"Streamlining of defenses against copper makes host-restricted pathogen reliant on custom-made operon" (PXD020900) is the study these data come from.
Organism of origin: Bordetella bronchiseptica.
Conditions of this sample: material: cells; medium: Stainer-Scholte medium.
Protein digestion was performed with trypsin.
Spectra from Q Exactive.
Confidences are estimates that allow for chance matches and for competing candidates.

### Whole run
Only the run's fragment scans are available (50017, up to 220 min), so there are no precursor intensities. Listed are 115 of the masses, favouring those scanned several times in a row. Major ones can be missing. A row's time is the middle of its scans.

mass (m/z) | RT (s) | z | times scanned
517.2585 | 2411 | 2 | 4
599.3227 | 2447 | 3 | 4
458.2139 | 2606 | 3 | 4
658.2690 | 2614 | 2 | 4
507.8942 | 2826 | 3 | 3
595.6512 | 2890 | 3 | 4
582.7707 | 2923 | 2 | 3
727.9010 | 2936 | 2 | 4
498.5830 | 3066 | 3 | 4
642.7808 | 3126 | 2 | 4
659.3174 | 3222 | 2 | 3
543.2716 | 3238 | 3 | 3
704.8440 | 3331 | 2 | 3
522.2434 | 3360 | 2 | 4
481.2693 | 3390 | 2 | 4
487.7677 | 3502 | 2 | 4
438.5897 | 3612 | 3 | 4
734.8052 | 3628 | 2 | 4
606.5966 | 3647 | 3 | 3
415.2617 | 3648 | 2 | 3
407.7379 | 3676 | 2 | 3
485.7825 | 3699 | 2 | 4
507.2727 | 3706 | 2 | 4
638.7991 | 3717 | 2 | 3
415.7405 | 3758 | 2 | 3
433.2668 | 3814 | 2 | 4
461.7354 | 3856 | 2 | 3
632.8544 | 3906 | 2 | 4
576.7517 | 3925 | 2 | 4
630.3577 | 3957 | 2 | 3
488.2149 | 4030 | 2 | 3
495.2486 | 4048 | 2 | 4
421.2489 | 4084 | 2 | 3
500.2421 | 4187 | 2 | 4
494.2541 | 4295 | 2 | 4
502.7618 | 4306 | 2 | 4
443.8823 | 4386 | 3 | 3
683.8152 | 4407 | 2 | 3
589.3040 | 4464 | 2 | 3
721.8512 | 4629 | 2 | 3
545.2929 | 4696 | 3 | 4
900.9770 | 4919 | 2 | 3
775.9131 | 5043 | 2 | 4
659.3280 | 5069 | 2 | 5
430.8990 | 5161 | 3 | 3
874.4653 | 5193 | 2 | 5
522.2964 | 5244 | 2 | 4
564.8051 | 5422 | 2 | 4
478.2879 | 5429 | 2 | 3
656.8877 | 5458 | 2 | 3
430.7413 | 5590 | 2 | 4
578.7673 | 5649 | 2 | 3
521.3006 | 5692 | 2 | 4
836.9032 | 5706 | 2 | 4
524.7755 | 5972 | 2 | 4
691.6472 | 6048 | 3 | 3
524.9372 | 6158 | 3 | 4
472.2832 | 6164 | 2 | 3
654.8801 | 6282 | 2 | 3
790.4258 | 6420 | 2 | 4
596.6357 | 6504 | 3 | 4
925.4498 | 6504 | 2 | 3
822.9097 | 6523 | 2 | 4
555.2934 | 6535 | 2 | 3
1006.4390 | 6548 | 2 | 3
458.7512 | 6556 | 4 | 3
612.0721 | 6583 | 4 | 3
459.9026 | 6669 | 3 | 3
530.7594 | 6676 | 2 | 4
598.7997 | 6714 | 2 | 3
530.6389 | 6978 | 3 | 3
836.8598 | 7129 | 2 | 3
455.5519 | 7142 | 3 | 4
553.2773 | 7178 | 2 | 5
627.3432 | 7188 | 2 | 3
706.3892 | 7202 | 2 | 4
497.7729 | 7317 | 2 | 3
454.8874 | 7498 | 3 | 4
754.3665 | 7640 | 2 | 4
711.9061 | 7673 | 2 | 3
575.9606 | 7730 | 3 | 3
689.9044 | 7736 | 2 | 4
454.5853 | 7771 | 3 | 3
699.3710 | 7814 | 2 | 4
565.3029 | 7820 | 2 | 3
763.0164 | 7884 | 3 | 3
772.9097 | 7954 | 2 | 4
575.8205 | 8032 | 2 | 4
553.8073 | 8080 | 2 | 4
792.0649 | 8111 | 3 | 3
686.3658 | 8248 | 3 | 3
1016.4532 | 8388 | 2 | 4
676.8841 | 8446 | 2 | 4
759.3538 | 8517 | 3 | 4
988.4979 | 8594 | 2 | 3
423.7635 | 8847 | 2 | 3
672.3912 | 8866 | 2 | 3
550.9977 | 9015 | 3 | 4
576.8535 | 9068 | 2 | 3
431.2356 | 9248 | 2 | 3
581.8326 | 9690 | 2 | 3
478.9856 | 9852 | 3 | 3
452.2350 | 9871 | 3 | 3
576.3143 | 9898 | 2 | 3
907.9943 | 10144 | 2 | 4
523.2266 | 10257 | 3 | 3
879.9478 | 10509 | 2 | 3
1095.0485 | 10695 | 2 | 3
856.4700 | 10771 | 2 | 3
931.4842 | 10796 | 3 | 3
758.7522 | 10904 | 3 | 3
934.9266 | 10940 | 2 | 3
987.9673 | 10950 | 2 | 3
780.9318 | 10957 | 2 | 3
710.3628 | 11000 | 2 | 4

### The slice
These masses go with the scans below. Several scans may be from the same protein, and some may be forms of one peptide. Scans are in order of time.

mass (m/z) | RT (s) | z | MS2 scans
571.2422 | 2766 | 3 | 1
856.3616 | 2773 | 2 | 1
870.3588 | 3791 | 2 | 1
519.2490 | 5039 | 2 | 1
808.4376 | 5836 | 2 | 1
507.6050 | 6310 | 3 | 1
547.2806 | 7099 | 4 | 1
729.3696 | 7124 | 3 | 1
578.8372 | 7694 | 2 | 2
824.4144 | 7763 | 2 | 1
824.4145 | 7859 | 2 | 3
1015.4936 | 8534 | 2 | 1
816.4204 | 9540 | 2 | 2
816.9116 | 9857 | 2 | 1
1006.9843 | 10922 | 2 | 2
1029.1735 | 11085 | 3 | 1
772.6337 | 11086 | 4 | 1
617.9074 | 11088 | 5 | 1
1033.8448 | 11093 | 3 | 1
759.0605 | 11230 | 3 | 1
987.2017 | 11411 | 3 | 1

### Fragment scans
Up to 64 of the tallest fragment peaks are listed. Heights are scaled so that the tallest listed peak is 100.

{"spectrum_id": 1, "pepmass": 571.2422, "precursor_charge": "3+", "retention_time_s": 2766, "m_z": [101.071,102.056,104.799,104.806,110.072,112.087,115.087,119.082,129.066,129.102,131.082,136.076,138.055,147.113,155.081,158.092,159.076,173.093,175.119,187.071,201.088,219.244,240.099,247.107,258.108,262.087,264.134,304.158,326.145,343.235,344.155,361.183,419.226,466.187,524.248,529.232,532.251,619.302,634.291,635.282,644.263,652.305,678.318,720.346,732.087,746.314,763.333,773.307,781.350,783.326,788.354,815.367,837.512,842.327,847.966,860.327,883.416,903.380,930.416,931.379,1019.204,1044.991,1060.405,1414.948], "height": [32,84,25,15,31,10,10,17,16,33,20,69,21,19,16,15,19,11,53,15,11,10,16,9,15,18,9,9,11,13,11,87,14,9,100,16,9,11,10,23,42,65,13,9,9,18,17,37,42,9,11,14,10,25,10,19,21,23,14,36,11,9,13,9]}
Matched peaks: immonium Q (101.071); immonium E (102.056); immonium R-NH3 (112.087); int SA-CO (131.082); immonium Y (136.076); y1-NH3 (158.092); int SA (159.076); int AE-CO (173.093); y1 (175.119); int GE (187.071); int AE (201.088); int EQ-H2O (240.099); int EQ (258.108); y2 (304.158); y3-NH3 (344.155); y3 (361.183); b8^2 (466.187); y4 (524.248); b4 (529.232); y5-H2O (634.291); y5-NH3 (635.282); b5 (644.263); y5 (652.305); y6-H2O (763.333); b6 (773.307); y6 (781.350); b7-H2O (842.327); b7 (860.327); a8 (903.380); b8 (931.379); b9 (1060.405)
ID: DQREDESAEQYGER, almost certain, 99%

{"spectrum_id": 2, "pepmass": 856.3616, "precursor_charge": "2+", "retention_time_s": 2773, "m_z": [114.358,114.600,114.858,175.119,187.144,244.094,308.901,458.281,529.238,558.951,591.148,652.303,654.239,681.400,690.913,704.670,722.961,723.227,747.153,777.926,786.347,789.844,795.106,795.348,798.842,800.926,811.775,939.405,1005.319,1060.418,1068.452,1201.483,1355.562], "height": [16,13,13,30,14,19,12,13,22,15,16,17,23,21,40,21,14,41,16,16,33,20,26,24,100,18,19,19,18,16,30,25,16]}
The same neutral mass as scan 1, in a different charge state and at about the same time. The peaks in common include scan 1's b4, b9, y1 and y5.
Matched peaks: y1 (175.119); b2 (244.094); b4 (529.238); y5 (652.303); y13-H2O^2 (789.844); y13^2 (798.842); y8 (939.405); b9 (1060.418); y9 (1068.452)
ID: DQREDESAEQYGER, almost certain, 99%

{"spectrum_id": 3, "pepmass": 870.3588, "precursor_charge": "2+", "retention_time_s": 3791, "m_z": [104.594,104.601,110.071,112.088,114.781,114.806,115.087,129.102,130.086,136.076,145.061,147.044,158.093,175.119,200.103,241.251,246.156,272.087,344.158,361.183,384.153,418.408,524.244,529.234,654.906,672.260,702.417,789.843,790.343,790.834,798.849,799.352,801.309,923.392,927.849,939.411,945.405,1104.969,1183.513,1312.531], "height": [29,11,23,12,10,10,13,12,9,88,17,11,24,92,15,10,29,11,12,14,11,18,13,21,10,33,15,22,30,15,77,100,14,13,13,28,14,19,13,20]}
Against scan 2, this peptide measures about 27.99 Da heavier. Shared peaks include scan 2's y1, y8 and y13^2. Shifted by that mass: scan 2's b2 to 272.087.
Matched peaks: immonium R-NH3 (112.088); immonium Y (136.076); y1-NH3 (158.093); y1 (175.119); b2 (272.087); y3-NH3 (344.158); y3 (361.183); y4 (524.244); int QRED (529.234); b5 (672.260); y13-H2O^2 (789.843); y13-NH3^2 (790.343); y13^2 (798.849); y13^2 isotope (799.352); b6 (801.309); y8 (939.411); y11 (1312.531)
ID: (fo)-DQREDESAEQYGER, highly likely, 90%

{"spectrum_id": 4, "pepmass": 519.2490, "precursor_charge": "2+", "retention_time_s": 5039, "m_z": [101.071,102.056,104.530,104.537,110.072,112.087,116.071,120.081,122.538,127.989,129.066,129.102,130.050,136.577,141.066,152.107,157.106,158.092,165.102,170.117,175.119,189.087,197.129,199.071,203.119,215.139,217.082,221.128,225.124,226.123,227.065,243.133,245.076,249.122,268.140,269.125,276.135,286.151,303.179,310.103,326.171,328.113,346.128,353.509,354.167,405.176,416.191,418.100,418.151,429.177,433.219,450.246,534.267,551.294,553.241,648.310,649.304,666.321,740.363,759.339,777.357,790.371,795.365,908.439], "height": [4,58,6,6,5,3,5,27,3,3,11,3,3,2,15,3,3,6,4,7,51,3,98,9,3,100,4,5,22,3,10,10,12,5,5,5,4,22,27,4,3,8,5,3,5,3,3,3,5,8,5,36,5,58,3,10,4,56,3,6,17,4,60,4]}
Matched peaks: immonium Q (101.071); a1 (102.056); immonium R-NH3 (112.087); immonium F (120.081); y1-NH3 (158.092); y1 (175.119); int DT-CO (189.087); int DT-H2O (199.071); a2 (215.139); int DT (217.082); int TF-CO (221.128); b2-H2O (225.124); int ED-H2O (227.065); b2 (243.133); int ED (245.076); int TF (249.122); int FQ (276.135); y2-NH3 (286.151); y2 (303.179); b3-H2O (354.167); y3-NH3 (433.219); y3 (450.246); y4-NH3 (534.267); y4 (551.294); y5-H2O (648.310); y5 (666.321); y6-H2O (777.357); y6 (795.365)
ID: ELEDTFQR, almost certain, 99%

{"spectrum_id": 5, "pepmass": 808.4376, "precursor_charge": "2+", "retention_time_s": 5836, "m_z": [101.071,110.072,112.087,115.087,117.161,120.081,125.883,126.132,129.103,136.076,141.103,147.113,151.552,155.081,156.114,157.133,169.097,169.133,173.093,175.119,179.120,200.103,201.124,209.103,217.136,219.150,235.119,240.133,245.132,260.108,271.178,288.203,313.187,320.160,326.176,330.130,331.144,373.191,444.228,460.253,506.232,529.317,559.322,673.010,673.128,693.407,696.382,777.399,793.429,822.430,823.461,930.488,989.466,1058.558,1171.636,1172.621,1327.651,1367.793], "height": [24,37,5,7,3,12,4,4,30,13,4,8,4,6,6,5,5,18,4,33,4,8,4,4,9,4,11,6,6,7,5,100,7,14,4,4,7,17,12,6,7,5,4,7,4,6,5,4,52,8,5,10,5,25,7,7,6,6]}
Matched peaks: immonium Q (101.071); immonium H (110.072); immonium R-NH3 (112.087); y1 (175.119); int QA (200.103); int AH (209.103); a2 (217.136); int HP (235.119); b2 (245.132); int MQ (260.108); y2-NH3 (271.178); y2 (288.203); int QAL (313.187); int MQA (331.144); b3 (373.191); b4 (444.228); y4 (460.253); int PHVGD (506.232); y5 (559.322); y6 (696.382); y7 (793.429); b8 (822.430); y8 (930.488); y10 (1058.558); y11 (1171.636); b13 (1327.651)
ID: LMQALGAHPHVGDIR at M+1, highly likely, 90%

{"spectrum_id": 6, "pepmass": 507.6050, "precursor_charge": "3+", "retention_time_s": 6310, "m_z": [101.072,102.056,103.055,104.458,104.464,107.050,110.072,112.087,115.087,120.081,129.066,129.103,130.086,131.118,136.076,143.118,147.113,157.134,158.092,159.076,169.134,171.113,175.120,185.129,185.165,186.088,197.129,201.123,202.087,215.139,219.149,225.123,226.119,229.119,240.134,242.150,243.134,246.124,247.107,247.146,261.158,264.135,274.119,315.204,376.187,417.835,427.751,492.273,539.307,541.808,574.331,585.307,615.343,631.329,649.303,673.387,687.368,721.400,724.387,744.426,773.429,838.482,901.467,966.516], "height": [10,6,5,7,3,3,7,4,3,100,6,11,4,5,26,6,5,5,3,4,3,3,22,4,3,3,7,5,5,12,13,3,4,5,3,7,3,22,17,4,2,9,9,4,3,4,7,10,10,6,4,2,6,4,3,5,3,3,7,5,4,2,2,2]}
Matched peaks: a1 (101.072); immonium E (102.056); immonium R-NH3 (112.087); immonium F (120.081); immonium Y (136.076); int IG-CO (143.118); y1-NH3 (158.092); int IG (171.113); y1 (175.120); int GQ (186.088); int VE-CO (201.123); int EI-CO (215.139); int FV-CO (219.149); int EI-H2O (225.123); int QP (226.119); int VE (229.119); int EI (243.134); int FV (247.146); a2 (264.135); b2-H2O (274.119); int FVE (376.187); y7^2 (427.751); y8^2 (492.273); y4-NH3 (539.307); y9^2 (541.808); y10^2 (615.343); b5-H2O (649.303); y6-NH3 (724.387); y8-NH3 (966.516)
ID: QYFVEIGQPQRR, highly likely, 90%

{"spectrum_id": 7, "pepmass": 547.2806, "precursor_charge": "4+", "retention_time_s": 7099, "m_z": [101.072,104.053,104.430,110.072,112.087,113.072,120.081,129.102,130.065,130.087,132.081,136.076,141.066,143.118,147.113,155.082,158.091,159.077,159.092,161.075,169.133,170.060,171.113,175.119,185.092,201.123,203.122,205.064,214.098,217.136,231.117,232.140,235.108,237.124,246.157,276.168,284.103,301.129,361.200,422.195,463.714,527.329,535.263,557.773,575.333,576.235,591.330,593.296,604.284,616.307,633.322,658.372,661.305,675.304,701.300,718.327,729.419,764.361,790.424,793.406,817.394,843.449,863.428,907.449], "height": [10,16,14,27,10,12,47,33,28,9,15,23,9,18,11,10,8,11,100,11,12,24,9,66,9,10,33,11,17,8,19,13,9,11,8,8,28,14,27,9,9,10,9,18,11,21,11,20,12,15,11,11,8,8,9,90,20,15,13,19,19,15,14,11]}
Matched peaks: immonium Q (101.072); immonium H (110.072); immonium R-NH3 (112.087); immonium Y (136.076); y1-NH3 (158.091); immonium W (159.092); y1 (175.119); y2 (361.200); b7^2 (422.195); b8-H2O^2 (463.714); b4 (535.263); b10^2 (557.773); b11^2 (593.296); y4 (604.284); y5 (661.305); y6-NH3 (701.300); y6 (718.327); y7 (817.394)
ID: RQSYHGNTLGALAVGGNEWR, highly likely, 90%

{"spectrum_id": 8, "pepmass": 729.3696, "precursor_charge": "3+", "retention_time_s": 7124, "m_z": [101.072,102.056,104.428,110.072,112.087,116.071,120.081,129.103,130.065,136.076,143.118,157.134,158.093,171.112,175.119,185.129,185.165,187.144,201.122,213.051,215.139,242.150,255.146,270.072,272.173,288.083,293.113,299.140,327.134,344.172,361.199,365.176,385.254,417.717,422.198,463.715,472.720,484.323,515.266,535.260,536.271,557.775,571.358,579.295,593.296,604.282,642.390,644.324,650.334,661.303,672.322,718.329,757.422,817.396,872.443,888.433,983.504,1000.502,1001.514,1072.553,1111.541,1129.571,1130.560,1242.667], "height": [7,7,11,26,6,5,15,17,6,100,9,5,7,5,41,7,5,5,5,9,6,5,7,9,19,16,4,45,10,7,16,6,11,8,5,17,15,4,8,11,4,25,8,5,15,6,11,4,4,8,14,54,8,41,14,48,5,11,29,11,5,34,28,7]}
Same neutral mass as scan 7, at another charge and at about the same time. Shared peaks include that scan's b10^2, b11^2, y1, y2, y4, y5, y6 and y7.
Matched peaks: immonium Q (101.072); immonium E (102.056); immonium H (110.072); immonium R-NH3 (112.087); immonium Y (136.076); int LG-CO (143.118); int AL-CO (157.134); y1-NH3 (158.093); int LG (171.112); y1 (175.119); int AL (185.129); int TL-CO (187.144); int TL (215.139); int LGA (242.150); y2-NH3 (344.172); y2 (361.199); b6^2 (365.176); b7^2 (422.198); b8-H2O^2 (463.715); b8^2 (472.720); b4 (535.260); b10^2 (557.775); b11^2 (593.296); y4 (604.282); a5 (644.324); y5 (661.303); b5 (672.322); y6 (718.329); y7 (817.396); y8 (888.433); y9-H2O (983.504); y9 (1001.514); y10 (1072.553); y11 (1129.571); y12 (1242.667)
ID: RQSYHGNTLGALAVGGNEWR, almost certain, 99%
Likely co-fragmented peptide: YYEQDDASVLPR/2 at m/z 728.34, with y2 (272.173); b2 (327.134); y3 (385.254); y4 (484.323); y5 (571.358); y6 (642.390); y7 (757.422); y8 (872.443); y9 (1000.502)

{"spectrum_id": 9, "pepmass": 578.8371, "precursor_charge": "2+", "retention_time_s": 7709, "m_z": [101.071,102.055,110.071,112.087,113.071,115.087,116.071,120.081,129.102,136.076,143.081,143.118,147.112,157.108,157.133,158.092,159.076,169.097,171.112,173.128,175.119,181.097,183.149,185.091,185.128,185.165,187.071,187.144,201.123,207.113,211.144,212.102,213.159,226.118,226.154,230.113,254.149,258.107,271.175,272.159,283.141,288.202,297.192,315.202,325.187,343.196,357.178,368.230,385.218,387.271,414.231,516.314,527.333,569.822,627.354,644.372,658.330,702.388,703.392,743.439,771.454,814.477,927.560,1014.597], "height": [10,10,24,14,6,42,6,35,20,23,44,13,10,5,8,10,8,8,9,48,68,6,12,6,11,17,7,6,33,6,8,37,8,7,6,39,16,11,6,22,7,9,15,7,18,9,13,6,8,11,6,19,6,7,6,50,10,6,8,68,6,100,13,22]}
Matched peaks: immonium Q (101.071); immonium E (102.055); immonium R-NH3 (112.087); a2 (115.087); b2 (143.081); int AV-CO (143.118); y1-H2O (157.108); int LA-CO (157.133); y1-NH3 (158.092); int AS (159.076); int AV (171.112); int SL-CO (173.128); y1 (175.119); int LA (185.128); int VI-CO (185.165); int SL (201.123); b3-H2O (212.102); int VI (213.159); b3 (230.113); int ASL-H2O (254.149); int QE (258.107); y2-NH3 (271.175); int ASL (272.159); y2 (288.202); a4 (315.202); b4-H2O (325.187); b4 (343.196); int VQE (357.178); y3 (387.271); b5 (414.231); y4 (516.314); y5 (644.372); y6 (743.439); y7 (814.477); y8 (927.560); y9 (1014.597)
ID: AASLAVQEVIR, almost certain, 99%

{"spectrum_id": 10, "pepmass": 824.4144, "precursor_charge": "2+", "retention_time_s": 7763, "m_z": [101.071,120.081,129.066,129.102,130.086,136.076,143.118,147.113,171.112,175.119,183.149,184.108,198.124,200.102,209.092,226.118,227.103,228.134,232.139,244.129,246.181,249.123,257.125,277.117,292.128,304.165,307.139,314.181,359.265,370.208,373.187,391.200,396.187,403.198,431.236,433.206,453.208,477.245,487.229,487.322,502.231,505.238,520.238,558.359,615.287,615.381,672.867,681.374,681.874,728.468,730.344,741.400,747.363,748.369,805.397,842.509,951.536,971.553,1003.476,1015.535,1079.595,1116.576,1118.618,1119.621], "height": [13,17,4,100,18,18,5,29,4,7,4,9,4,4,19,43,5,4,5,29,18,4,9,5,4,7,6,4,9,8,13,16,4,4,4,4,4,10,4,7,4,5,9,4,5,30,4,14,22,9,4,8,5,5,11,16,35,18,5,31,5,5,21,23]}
Matched peaks: immonium Q (101.071); immonium Y (136.076); a2 (143.118); b2 (171.112); y1 (175.119); b3 (228.134); y2 (232.139); y8^2 (403.198); y4 (431.236); a6 (477.245); b6-H2O (487.229); b6 (505.238); b7-H2O (615.287); b8 (730.344); y8-CH4SO (741.400); y7 (748.369); y8 (805.397); y10-CH4SO (951.536); y10 (1015.535); y11-CH4SO (1079.595)
ID: GLGGGYQPIGAVM(ox)AQGR, highly likely, 90%

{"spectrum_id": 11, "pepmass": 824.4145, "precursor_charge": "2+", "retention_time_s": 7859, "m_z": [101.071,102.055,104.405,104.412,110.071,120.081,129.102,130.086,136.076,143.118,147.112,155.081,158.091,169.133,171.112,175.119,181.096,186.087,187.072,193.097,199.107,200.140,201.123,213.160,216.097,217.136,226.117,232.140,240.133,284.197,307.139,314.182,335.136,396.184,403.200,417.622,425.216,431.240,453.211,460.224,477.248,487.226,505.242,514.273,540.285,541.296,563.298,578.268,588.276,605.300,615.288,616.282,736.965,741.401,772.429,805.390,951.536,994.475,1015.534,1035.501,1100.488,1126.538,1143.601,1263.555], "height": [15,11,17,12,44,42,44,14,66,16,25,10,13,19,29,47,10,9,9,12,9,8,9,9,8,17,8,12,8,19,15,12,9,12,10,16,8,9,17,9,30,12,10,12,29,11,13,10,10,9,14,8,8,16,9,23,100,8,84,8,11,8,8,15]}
The same precursor as scan 10, but 2 min later. Shared peaks include scan 10's b2, b6, y1, y2, y4, y8, y8^2 and y10.
Matched peaks: immonium Q (101.071); immonium Y (136.076); a2 (143.118); y1-NH3 (158.091); b2 (171.112); y1 (175.119); a3 (200.140); y2 (232.140); int GGGY (335.136); y8^2 (403.200); y4 (431.240); a6 (477.248); b6-H2O (487.226); b6 (505.242); y5-CH4SO (514.273); y5 (578.268); b7-H2O (615.288); b7-NH3 (616.282); y8-CH4SO (741.401); y8 (805.390); y10-CH4SO (951.536); y10 (1015.534); y11 (1143.601)
ID: GLGGGYQPIGAVM(ox)AQGR, almost certain, 99%

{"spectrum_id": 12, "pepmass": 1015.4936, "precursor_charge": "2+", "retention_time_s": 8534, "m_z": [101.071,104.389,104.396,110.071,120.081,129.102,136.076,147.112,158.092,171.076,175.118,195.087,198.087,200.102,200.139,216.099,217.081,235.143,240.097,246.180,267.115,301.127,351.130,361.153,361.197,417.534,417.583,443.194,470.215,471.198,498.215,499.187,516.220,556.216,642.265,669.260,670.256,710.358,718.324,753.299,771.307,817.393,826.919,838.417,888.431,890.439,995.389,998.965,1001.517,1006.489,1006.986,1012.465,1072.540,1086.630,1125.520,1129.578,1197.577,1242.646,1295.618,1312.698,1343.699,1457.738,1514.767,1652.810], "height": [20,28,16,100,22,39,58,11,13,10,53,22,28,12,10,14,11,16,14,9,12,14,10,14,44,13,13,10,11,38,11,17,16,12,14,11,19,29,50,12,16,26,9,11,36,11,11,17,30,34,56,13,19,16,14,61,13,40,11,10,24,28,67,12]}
Against scan 8, this peptide measures about 156.11 Da lighter. Shared peaks include scan 8's y2, y6, y7, y8, y9, y10, y11 and y12. Shifted by that mass: scan 8's b5 to 516.220 (b4 here).
Matched peaks: a1 (101.071); immonium H (110.071); immonium Y (136.076); y1-NH3 (158.092); y1 (175.118); int HG (195.087); b2-H2O (198.087); b2 (216.099); int YH (301.127); b3-H2O (361.153); y2 (361.197); b4-H2O (498.215); b4-NH3 (499.187); b4 (516.220); b5-NH3 (556.216); b6-NH3 (670.256); y6 (718.324); b7-NH3 (771.307); y7 (817.393); y8 (888.431); y9 (1001.517); prec-H2O^2 (1006.489); prec-NH3^2 (1006.986); y10 (1072.540); b11-NH3 (1125.520); y11 (1129.578); y12 (1242.646); b13-NH3 (1295.618); y13 (1343.699); y14 (1457.738); y15 (1514.767)
ID: QSYHGNTLGALAVGGNEWR, almost certain, 99%

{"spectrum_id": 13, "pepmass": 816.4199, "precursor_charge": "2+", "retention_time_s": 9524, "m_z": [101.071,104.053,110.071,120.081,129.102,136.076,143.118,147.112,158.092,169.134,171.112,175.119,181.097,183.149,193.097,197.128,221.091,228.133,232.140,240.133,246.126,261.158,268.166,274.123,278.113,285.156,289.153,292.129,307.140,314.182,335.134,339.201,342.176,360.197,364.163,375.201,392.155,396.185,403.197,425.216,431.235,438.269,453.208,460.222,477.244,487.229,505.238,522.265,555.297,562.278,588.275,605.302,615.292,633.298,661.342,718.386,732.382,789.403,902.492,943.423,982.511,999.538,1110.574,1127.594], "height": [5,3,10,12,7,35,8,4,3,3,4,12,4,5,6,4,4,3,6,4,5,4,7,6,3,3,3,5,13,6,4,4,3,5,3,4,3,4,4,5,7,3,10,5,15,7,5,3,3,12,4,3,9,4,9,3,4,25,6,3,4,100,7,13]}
Against scan 10, this peptide measures about 15.99 Da lighter. Recurring here: that scan's b2, b3, b6, y1, y2 and y4. Shifted by that mass: that scan's y7 to 732.382, y8 to 789.403, y10 to 999.538.
Matched peaks: immonium Q (101.071); immonium M (104.053); immonium Y (136.076); a2 (143.118); y1-NH3 (158.092); b2 (171.112); y1 (175.119); int GY-CO (193.097); int GY (221.091); b3 (228.133); y2 (232.140); int PIG (268.166); int GGY (278.113); b4 (285.156); int YQ (292.129); a5 (314.182); int GGGY (335.134); int QPI (339.201); b5 (342.176); y3 (360.197); y4 (431.235); int PIGAV (438.269); a6 (477.244); b6-H2O (487.229); b6 (505.238); y5 (562.278); a7 (605.302); b7-H2O (615.292); b7 (633.298); y6 (661.342); y7 (732.382); y8 (789.403); y9 (902.492); y10-NH3 (982.511); y10 (999.538); y11-NH3 (1110.574); y11 (1127.594)
ID: GLGGGYQPIGAVMAQGR, almost certain, 99%

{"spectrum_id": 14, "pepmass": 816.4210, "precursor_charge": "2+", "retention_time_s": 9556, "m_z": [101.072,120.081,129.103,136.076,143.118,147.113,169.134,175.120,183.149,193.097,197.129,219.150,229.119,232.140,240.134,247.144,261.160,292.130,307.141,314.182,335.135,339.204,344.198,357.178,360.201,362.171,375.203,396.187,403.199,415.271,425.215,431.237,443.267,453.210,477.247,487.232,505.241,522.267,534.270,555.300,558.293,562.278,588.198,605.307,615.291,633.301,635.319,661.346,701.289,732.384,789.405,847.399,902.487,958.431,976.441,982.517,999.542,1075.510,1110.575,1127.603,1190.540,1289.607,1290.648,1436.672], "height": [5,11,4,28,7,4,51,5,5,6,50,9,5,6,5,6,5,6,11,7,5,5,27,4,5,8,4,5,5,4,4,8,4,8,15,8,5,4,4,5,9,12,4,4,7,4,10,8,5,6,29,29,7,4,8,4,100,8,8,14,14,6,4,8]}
The same precursor as scan 13. Recurring here: scan 13's y4, y5, y6, y7, y8, y9, y10 and y11.
Matched peaks: immonium Q (101.072); immonium Y (136.076); a2 (143.118); y1 (175.120); y2 (232.140); int YQ (292.130); int GGGY (335.135); int QPI (339.204); y3 (360.201); y4 (431.237); a6 (477.247); b6-H2O (487.232); b6 (505.241); y5 (562.278); a7 (605.307); b7-H2O (615.291); b7 (633.301); y6 (661.346); y7 (732.384); y8 (789.405); y9 (902.487); y10-NH3 (982.517); y10 (999.542); y11-NH3 (1110.575); y11 (1127.603)
ID: GLGGGYQPIGAVMAQGR, almost certain, 99%

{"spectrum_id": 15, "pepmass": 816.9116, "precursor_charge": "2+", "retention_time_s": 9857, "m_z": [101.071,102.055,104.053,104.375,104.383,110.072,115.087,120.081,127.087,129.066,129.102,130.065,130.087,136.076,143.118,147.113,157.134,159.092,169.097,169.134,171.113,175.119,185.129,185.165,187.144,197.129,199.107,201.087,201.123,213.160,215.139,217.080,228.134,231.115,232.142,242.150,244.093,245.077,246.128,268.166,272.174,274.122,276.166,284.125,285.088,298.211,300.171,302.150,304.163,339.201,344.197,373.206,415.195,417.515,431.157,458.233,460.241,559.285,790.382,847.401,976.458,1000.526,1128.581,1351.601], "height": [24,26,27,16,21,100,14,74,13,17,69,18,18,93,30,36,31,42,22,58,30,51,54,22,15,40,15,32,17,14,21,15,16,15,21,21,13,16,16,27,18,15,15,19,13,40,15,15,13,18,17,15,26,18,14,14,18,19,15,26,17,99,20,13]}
Compared with scan 14, the neutral mass is about 0.98 Da heavier. Recurring here: scan 14's y1 and y2. Moved by the same mass: that scan's y8 to 790.382, y10 to 1000.526, y11 to 1128.581.
Matched peaks: immonium Q (101.071); immonium M (104.053); immonium Y (136.076); a2 (143.118); b2 (171.113); y1 (175.119); b3 (228.134); y2 (232.142); int IGA (242.150); int PIG (268.166); int QPI (339.201); y4-NH3 (415.195); y8 (790.382); y10 (1000.526); y11 (1128.581)
ID: GLGGGYQPIGAVMAQ(deam)GR, more likely than not, 70%

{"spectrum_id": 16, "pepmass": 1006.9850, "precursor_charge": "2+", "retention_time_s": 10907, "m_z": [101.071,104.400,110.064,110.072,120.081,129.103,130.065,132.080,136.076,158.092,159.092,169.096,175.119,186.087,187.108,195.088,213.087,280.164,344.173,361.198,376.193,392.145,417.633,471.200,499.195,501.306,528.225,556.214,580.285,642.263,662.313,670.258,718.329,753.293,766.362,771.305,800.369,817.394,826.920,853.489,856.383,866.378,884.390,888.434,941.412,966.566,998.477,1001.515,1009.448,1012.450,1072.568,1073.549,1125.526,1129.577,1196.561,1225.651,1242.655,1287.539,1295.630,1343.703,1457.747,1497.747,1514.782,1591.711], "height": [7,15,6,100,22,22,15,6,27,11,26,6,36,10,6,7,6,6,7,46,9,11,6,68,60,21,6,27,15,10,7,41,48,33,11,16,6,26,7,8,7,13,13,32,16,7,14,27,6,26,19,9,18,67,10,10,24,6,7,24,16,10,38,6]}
Against scan 12, the neutral mass is about 17.02 Da lighter. Recurring here: that scan's y7, y8, y9, y11, y12, y13, y14 and y15. Moved by the same mass: scan 12's b4 to 499.195.
Matched peaks: immonium Q (101.071); immonium H (110.072); immonium Y (136.076); y1-NH3 (158.092); immonium W (159.092); y1 (175.119); int HG (195.088); y2-NH3 (344.173); y2 (361.198); a4 (471.200); b4 (499.195); b5 (556.214); a6 (642.263); b6 (670.258); y6 (718.329); b7-H2O (753.293); b7 (771.305); y7-NH3 (800.369); y7 (817.394); b8-H2O (866.378); b8 (884.390); y8 (888.434); b9 (941.412); prec-NH3^2 (998.477); y9 (1001.515); b10 (1012.450); y10 (1072.568); b11 (1125.526); y11 (1129.577); b12 (1196.561); y12 (1242.655); b13 (1295.630); y13 (1343.703); y14 (1457.747); y15-NH3 (1497.747); y15 (1514.782)
ID: (pyro)-QSYHGNTLGALAVGGNEWR, almost certain, 99%

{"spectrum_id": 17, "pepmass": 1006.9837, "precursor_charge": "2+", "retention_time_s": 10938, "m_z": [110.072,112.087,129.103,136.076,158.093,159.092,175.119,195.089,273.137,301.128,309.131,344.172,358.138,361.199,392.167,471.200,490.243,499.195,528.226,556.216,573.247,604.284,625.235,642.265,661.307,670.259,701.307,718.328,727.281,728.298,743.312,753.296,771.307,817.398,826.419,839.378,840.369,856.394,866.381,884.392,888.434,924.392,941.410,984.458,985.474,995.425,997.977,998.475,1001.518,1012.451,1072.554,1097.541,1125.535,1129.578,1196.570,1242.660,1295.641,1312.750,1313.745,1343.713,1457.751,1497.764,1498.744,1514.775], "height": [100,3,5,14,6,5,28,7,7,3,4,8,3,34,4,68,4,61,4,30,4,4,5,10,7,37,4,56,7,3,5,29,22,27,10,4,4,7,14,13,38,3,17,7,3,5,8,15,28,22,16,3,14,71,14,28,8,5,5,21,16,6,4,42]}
The same precursor as scan 16. The peaks in common include that scan's y8, y9, y10, y11, y12, y13, y14 and y15.
Matched peaks: immonium H (110.072); immonium R-NH3 (112.087); immonium Y (136.076); y1-NH3 (158.093); immonium W (159.092); y1 (175.119); int HG (195.089); int YH-CO (273.137); int YH (301.128); int HGN (309.131); y2-NH3 (344.172); int GGNE (358.138); y2 (361.199); a4 (471.200); y3 (490.243); b4 (499.195); b5 (556.216); y4 (604.284); a6 (642.265); y5 (661.307); b6 (670.259); y6-NH3 (701.307); y6 (718.328); a7 (743.312); b7-H2O (753.296); b7 (771.307); y7 (817.398); y16^2 (826.419); a8 (856.394); b8-H2O (866.381); b8 (884.392); y8 (888.434); b9-NH3 (924.392); b9 (941.410); a10 (984.458); b10-NH3 (995.425); prec-H2O^2 (997.977); prec-NH3^2 (998.475); y9 (1001.518); b10 (1012.451); y10 (1072.554); a11 (1097.541); b11 (1125.535); y11 (1129.578); b12 (1196.570); y12 (1242.660); b13 (1295.641); y13 (1343.713); y14 (1457.751); y15 (1514.775)
ID: (pyro)-QSYHGNTLGALAVGGNEWR, almost certain, 99%

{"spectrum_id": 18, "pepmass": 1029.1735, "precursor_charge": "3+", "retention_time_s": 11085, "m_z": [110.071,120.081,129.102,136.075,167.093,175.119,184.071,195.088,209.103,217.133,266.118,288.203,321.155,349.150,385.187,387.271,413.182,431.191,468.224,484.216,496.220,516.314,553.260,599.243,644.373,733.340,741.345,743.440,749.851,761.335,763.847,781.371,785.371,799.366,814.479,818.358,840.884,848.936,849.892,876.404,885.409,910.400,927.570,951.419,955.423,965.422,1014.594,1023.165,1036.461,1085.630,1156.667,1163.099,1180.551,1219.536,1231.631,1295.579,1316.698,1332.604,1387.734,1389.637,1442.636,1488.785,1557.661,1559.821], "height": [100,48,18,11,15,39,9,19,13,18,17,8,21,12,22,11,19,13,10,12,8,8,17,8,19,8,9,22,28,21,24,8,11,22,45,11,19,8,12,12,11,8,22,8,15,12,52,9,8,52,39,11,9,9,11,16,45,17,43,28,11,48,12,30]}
Relative to scan 9, the neutral mass is about 1928.84 Da heavier. Recurring here: scan 9's y1, y2, y3, y4, y5, y6, y7 and y9.
Matched peaks: immonium H (110.071); immonium F (120.081); immonium Y (136.075); int HG-CO (167.093); y1 (175.119); b3-H2O (184.071); int HG (195.088); int HA (209.103); y2 (288.203); a4 (321.155); b4 (349.150); y3 (387.271); a5 (468.224); b5 (496.220); y4 (516.314); y5 (644.373); a7 (733.340); y6 (743.440); b7 (761.335); b14^2 (763.847); b15^2 (799.366); y7 (814.479); b8 (818.358); b16-H2O^2 (840.884); y16^2 (848.936); b16^2 (849.892); b17-H2O^2 (876.404); b17^2 (885.409); b9 (955.423); b18^2 (965.422); y9 (1014.594); prec-H2O^3 (1023.165); b20^2 (1036.461); y10 (1085.630); y11 (1156.667); y22^2 (1163.099); b11 (1219.536); y23^2 (1231.631); y12 (1316.698); b12 (1332.604); y13 (1387.734); b13 (1389.637); y14 (1488.785); y15 (1559.821)
ID: GSGFFQHGHTYLGHATAC(cam)AASLAVQEVIR, almost certain, 99%

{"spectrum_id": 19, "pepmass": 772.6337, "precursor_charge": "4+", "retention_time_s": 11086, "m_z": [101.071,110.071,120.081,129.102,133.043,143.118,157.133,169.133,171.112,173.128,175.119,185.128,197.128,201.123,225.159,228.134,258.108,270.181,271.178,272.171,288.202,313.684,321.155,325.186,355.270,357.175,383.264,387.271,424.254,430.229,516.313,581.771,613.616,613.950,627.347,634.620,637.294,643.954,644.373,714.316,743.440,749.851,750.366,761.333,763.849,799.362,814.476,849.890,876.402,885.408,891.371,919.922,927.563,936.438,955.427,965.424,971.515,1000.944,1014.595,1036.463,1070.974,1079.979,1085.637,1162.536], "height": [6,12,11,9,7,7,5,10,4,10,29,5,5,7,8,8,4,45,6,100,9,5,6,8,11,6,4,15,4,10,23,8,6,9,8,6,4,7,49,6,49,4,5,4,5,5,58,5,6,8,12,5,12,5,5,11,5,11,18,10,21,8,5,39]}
Matched peaks: immonium Q (101.071); immonium H (110.071); immonium F (120.081); immonium C(cam) (133.043); int LG-CO (143.118); int LA-CO (157.133); int LG (171.112); int SL-CO (173.128); y1 (175.119); int LA (185.128); int SL (201.123); int VQ (228.134); int QE (258.108); y2-NH3 (271.178); y2 (288.202); y5-H2O^2 (313.684); int VQE (357.175); y3 (387.271); y4 (516.313); y5-NH3 (627.347); b18^3 (643.954); y5 (644.373); y6 (743.440); b7 (761.333); b14^2 (763.849); b15^2 (799.362); y7 (814.476); b16^2 (849.890); b17-H2O^2 (876.402); b17^2 (885.408); y8 (927.563); b18^2 (965.424); b19^2 (1000.944); y9 (1014.595); b20^2 (1036.463); b21-H2O^2 (1070.974); b21^2 (1079.979); y10 (1085.637)
ID: GSGFFQHGHTYLGHATAC(cam)AASLAVQEVIR at M+2, almost certain, 99%

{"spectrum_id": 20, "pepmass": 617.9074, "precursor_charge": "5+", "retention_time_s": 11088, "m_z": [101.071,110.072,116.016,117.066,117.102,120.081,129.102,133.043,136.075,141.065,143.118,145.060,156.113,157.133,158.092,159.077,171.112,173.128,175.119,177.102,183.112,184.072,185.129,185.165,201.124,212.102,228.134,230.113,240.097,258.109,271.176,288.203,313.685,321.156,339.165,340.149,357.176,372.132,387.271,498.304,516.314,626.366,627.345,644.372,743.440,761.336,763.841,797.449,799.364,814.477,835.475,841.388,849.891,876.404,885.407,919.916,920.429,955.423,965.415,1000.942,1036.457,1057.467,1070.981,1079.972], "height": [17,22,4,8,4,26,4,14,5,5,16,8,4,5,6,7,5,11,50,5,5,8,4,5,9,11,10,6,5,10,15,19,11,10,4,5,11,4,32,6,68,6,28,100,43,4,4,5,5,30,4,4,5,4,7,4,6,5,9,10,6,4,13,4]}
Same neutral mass as scan 18, in a different charge state and at about the same time. Recurring here: scan 18's b20^2, y1, y2, y3, y4, y5, y6 and y7.
Matched peaks: immonium Q (101.071); immonium H (110.072); a2 (117.066); immonium F (120.081); immonium C(cam) (133.043); immonium Y (136.075); int AS-H2O (141.065); int LG-CO (143.118); b2 (145.060); int LA-CO (157.133); y1-NH3 (158.092); int AS (159.077); int LG (171.112); int SL-CO (173.128); y1 (175.119); int SL-H2O (183.112); b3-H2O (184.072); int LA (185.129); int SL (201.124); int AAS-H2O (212.102); int VQ (228.134); int AAS (230.113); int QE-H2O (240.097); int QE (258.109); y2-NH3 (271.176); y2 (288.203); y5-H2O^2 (313.685); int VQE-H2O (339.165); int VQE (357.176); y3 (387.271); y4-H2O (498.304); y4 (516.314); y5-H2O (626.366); y5-NH3 (627.345); y5 (644.372); y6 (743.440); b7 (761.336); y7-NH3 (797.449); b15^2 (799.364); y7 (814.477); b16^2 (849.891); b17-H2O^2 (876.404); b17^2 (885.407); b9 (955.423); b19^2 (1000.942); b20^2 (1036.457); b21-H2O^2 (1070.981); b21^2 (1079.972)
ID: GSGFFQHGHTYLGHATAC(cam)AASLAVQEVIR, almost certain, 99%

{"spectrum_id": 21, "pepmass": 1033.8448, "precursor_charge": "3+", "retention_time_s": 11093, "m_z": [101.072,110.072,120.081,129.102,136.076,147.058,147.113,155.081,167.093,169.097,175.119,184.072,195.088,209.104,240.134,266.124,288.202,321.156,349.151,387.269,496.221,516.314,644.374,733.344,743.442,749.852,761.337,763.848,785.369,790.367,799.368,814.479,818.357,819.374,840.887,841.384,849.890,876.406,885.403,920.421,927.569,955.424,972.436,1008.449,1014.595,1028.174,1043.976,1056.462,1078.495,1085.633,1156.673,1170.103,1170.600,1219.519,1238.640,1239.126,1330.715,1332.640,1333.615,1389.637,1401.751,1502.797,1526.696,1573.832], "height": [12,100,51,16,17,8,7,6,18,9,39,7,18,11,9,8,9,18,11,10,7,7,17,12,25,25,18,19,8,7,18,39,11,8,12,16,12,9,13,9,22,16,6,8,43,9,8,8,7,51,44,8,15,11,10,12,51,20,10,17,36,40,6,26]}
Compared with scan 20, this peptide measures about 14.01 Da heavier. Shared peaks include that scan's b17^2, y1, y2, y3, y4, y5, y6 and y7.
Matched peaks: immonium Q (101.072); immonium H (110.072); immonium F (120.081); immonium Y (136.076); int HG-CO (167.093); y1 (175.119); b3-H2O (184.072); int HG (195.088); int HA (209.104); int QH (266.124); y2 (288.202); a4 (321.156); b4 (349.151); y3 (387.269); b5 (496.221); y4 (516.314); y5 (644.374); a7 (733.344); y6 (743.442); b7 (761.337); b14^2 (763.848); b15-H2O^2 (790.367); b15^2 (799.368); y7 (814.479); b8 (818.357); b16-H2O^2 (840.887); b16-NH3^2 (841.384); b16^2 (849.890); b17-H2O^2 (876.406); b17^2 (885.403); y8 (927.569); b9 (955.424); b18^2 (972.436); y9 (1014.595); prec-NH3^3 (1028.174); b10 (1056.462); y10 (1085.633); y11 (1156.673); y22^2 (1170.103); y22^2 isotope (1170.600); b11 (1219.519); y23^2 (1238.640); y12 (1330.715); b13 (1389.637); y13 (1401.751); y14 (1502.797); b14 (1526.696); y15 (1573.832)
ID: GSGFFQHGHTYLGHATAC(pam)AASLAVQEVIR, highly likely, 90%

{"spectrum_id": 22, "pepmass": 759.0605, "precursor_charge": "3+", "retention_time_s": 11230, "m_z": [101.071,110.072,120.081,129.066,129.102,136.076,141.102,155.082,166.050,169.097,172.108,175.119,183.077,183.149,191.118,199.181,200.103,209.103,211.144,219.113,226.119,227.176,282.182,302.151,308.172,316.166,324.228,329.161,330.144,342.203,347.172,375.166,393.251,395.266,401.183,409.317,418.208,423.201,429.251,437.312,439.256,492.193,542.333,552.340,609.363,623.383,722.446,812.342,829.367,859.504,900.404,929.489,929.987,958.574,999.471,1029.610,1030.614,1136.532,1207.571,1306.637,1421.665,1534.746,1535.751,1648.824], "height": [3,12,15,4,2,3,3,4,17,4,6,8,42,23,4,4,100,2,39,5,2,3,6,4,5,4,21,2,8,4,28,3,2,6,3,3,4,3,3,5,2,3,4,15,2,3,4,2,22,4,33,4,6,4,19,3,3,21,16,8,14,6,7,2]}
Matched peaks: immonium Q (101.071); immonium H (110.072); immonium F (120.081); immonium Y (136.076); int AP-CO (141.102); int AP (169.097); a2 (172.108); y1 (175.119); b2-NH3 (183.077); int PL-CO (183.149); int FA-CO (191.118); int LL-CO (199.181); b2 (200.103); int AH (209.103); int PL (211.144); int FA (219.113); int LL (227.176); int APL (282.182); int VAH (308.172); int FAP (316.166); int PLL (324.228); b3-H2O (329.161); b3-NH3 (330.144); int LID (342.203); b3 (347.172); int APLL (395.266); b4-NH3 (401.183); b4 (418.208); int DVAH (423.201); int FAPL (429.251); int PLLI (437.312); int APC(cam)Y (492.193); int PLLID (552.340); y6-NH3 (812.342); y6 (829.367); y7 (900.404); y16^2 (929.489); y16^2 isotope (929.987); y8 (999.471); y9 (1136.532); y10 (1207.571); y11 (1306.637); y12 (1421.665); y13 (1534.746); y13 isotope (1535.751)
ID: AQFAPLLIDVAHVAPC(cam)YAYR, almost certain, 99%

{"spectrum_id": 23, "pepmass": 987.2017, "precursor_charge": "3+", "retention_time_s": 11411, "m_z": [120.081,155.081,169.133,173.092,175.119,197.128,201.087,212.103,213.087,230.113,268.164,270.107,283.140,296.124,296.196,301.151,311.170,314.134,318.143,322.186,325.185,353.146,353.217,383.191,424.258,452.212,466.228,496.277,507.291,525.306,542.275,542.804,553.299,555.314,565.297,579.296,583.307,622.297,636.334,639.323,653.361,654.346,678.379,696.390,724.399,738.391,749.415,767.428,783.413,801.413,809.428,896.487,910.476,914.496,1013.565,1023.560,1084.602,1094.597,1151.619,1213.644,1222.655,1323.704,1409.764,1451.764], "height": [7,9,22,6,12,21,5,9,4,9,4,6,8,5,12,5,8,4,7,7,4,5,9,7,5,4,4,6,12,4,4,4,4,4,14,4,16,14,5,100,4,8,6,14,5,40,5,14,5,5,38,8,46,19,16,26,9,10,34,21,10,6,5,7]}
Matched peaks: immonium F (120.081); int GP (155.081); int PV-CO (169.133); int AT (173.092); y1 (175.119); int PV (197.128); int AE (201.087); int GAT-H2O (212.103); int PD (213.087); int GAT (230.113); b3 (268.164); int GPD (270.107); int PDT-H2O (296.124); int PVV (296.196); int GATA (301.151); int PDT (314.134); int PGY (318.143); y2 (322.186); int AVPG (325.185); int PVVG (353.217); b4 (383.191); int PVVGA (424.258); b5-H2O (466.228); int PVVGAT (525.306); y4 (542.275); a6 (555.314); b6-H2O (565.297); b6 (583.307); y5-NH3 (622.297); y5 (639.323); b7-H2O (678.379); b7 (696.390); y6 (738.391); b8-H2O (749.415); b8 (767.428); y7 (809.428); b9-H2O (896.487); y8 (910.476); b9 (914.496); b10 (1013.565); y9 (1023.560); b11 (1084.602); y10 (1094.597); y11 (1151.619); b12 (1213.644); y12 (1222.655); y13 (1323.704); b14 (1409.764); y15 (1451.764)
ID: LGPDTVIAFVAEPVVGATAGALTAVPGYFR, almost certain, 99%

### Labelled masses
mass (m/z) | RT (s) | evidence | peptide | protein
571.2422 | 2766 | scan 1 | DQREDESAEQYGER | Diaminobutyrate--2-oxoglutarate transaminase (A0A0H3LQL3)
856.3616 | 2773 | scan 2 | DQREDESAEQYGER | Diaminobutyrate--2-oxoglutarate transaminase (A0A0H3LQL3)
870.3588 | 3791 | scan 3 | (fo)-DQREDESAEQYGER | Diaminobutyrate--2-oxoglutarate transaminase (A0A0H3LQL3)
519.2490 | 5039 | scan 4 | ELEDTFQR | Diaminobutyrate--2-oxoglutarate transaminase (A0A0H3LQL3)
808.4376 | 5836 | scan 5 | LMQALGAHPHVGDIR at M+1 | Diaminobutyrate--2-oxoglutarate transaminase (A0A0H3LQL3)
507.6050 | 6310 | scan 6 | QYFVEIGQPQRR | Diaminobutyrate--2-oxoglutarate transaminase (A0A0H3LQL3)
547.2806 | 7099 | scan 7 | RQSYHGNTLGALAVGGNEWR | Diaminobutyrate--2-oxoglutarate transaminase (A0A0H3LQL3)
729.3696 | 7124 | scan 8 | RQSYHGNTLGALAVGGNEWR | Diaminobutyrate--2-oxoglutarate transaminase (A0A0H3LQL3)
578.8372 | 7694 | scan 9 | AASLAVQEVIR | Diaminobutyrate--2-oxoglutarate transaminase (A0A0H3LQL3)
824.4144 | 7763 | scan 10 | GLGGGYQPIGAVM(ox)AQGR | Diaminobutyrate--2-oxoglutarate transaminase (A0A0H3LQL3)
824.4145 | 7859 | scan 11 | GLGGGYQPIGAVM(ox)AQGR | Diaminobutyrate--2-oxoglutarate transaminase (A0A0H3LQL3)
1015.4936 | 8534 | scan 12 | QSYHGNTLGALAVGGNEWR | Diaminobutyrate--2-oxoglutarate transaminase (A0A0H3LQL3)
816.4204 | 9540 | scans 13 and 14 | GLGGGYQPIGAVMAQGR | Diaminobutyrate--2-oxoglutarate transaminase (A0A0H3LQL3)
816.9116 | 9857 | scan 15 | GLGGGYQPIGAVMAQ(deam)GR (uncertain) | Diaminobutyrate--2-oxoglutarate transaminase (A0A0H3LQL3), if the peptide is right
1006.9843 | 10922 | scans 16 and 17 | (pyro)-QSYHGNTLGALAVGGNEWR | Diaminobutyrate--2-oxoglutarate transaminase (A0A0H3LQL3)
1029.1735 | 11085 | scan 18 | GSGFFQHGHTYLGHATAC(cam)AASLAVQEVIR | Diaminobutyrate--2-oxoglutarate transaminase (A0A0H3LQL3)
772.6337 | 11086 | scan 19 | GSGFFQHGHTYLGHATAC(cam)AASLAVQEVIR at M+2 | Diaminobutyrate--2-oxoglutarate transaminase (A0A0H3LQL3)
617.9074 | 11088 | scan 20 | GSGFFQHGHTYLGHATAC(cam)AASLAVQEVIR | Diaminobutyrate--2-oxoglutarate transaminase (A0A0H3LQL3)
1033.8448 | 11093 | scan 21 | GSGFFQHGHTYLGHATAC(pam)AASLAVQEVIR | Diaminobutyrate--2-oxoglutarate transaminase (A0A0H3LQL3)
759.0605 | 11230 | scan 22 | AQFAPLLIDVAHVAPC(cam)YAYR | Diaminobutyrate--2-oxoglutarate transaminase (A0A0H3LQL3)
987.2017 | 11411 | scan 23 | LGPDTVIAFVAEPVVGATAGALTAVPGYFR | Diaminobutyrate--2-oxoglutarate transaminase (A0A0H3LQL3)

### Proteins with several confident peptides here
- Scans 1, 2, 3, 4, 5, 6, 7, 8, 9, 10, 11, 12, 13, 14, 16, 17, 18, 19, 20, 21, 22 and 23: 11 peptides of Diaminobutyrate--2-oxoglutarate transaminase (BB3223, A0A0H3LQL3). These scans cover residues 114-125, 131-150, 152-185, 189-226, 272-288, 296-324 and 343-357 of its 446 residues. Scan 15 may belong here too.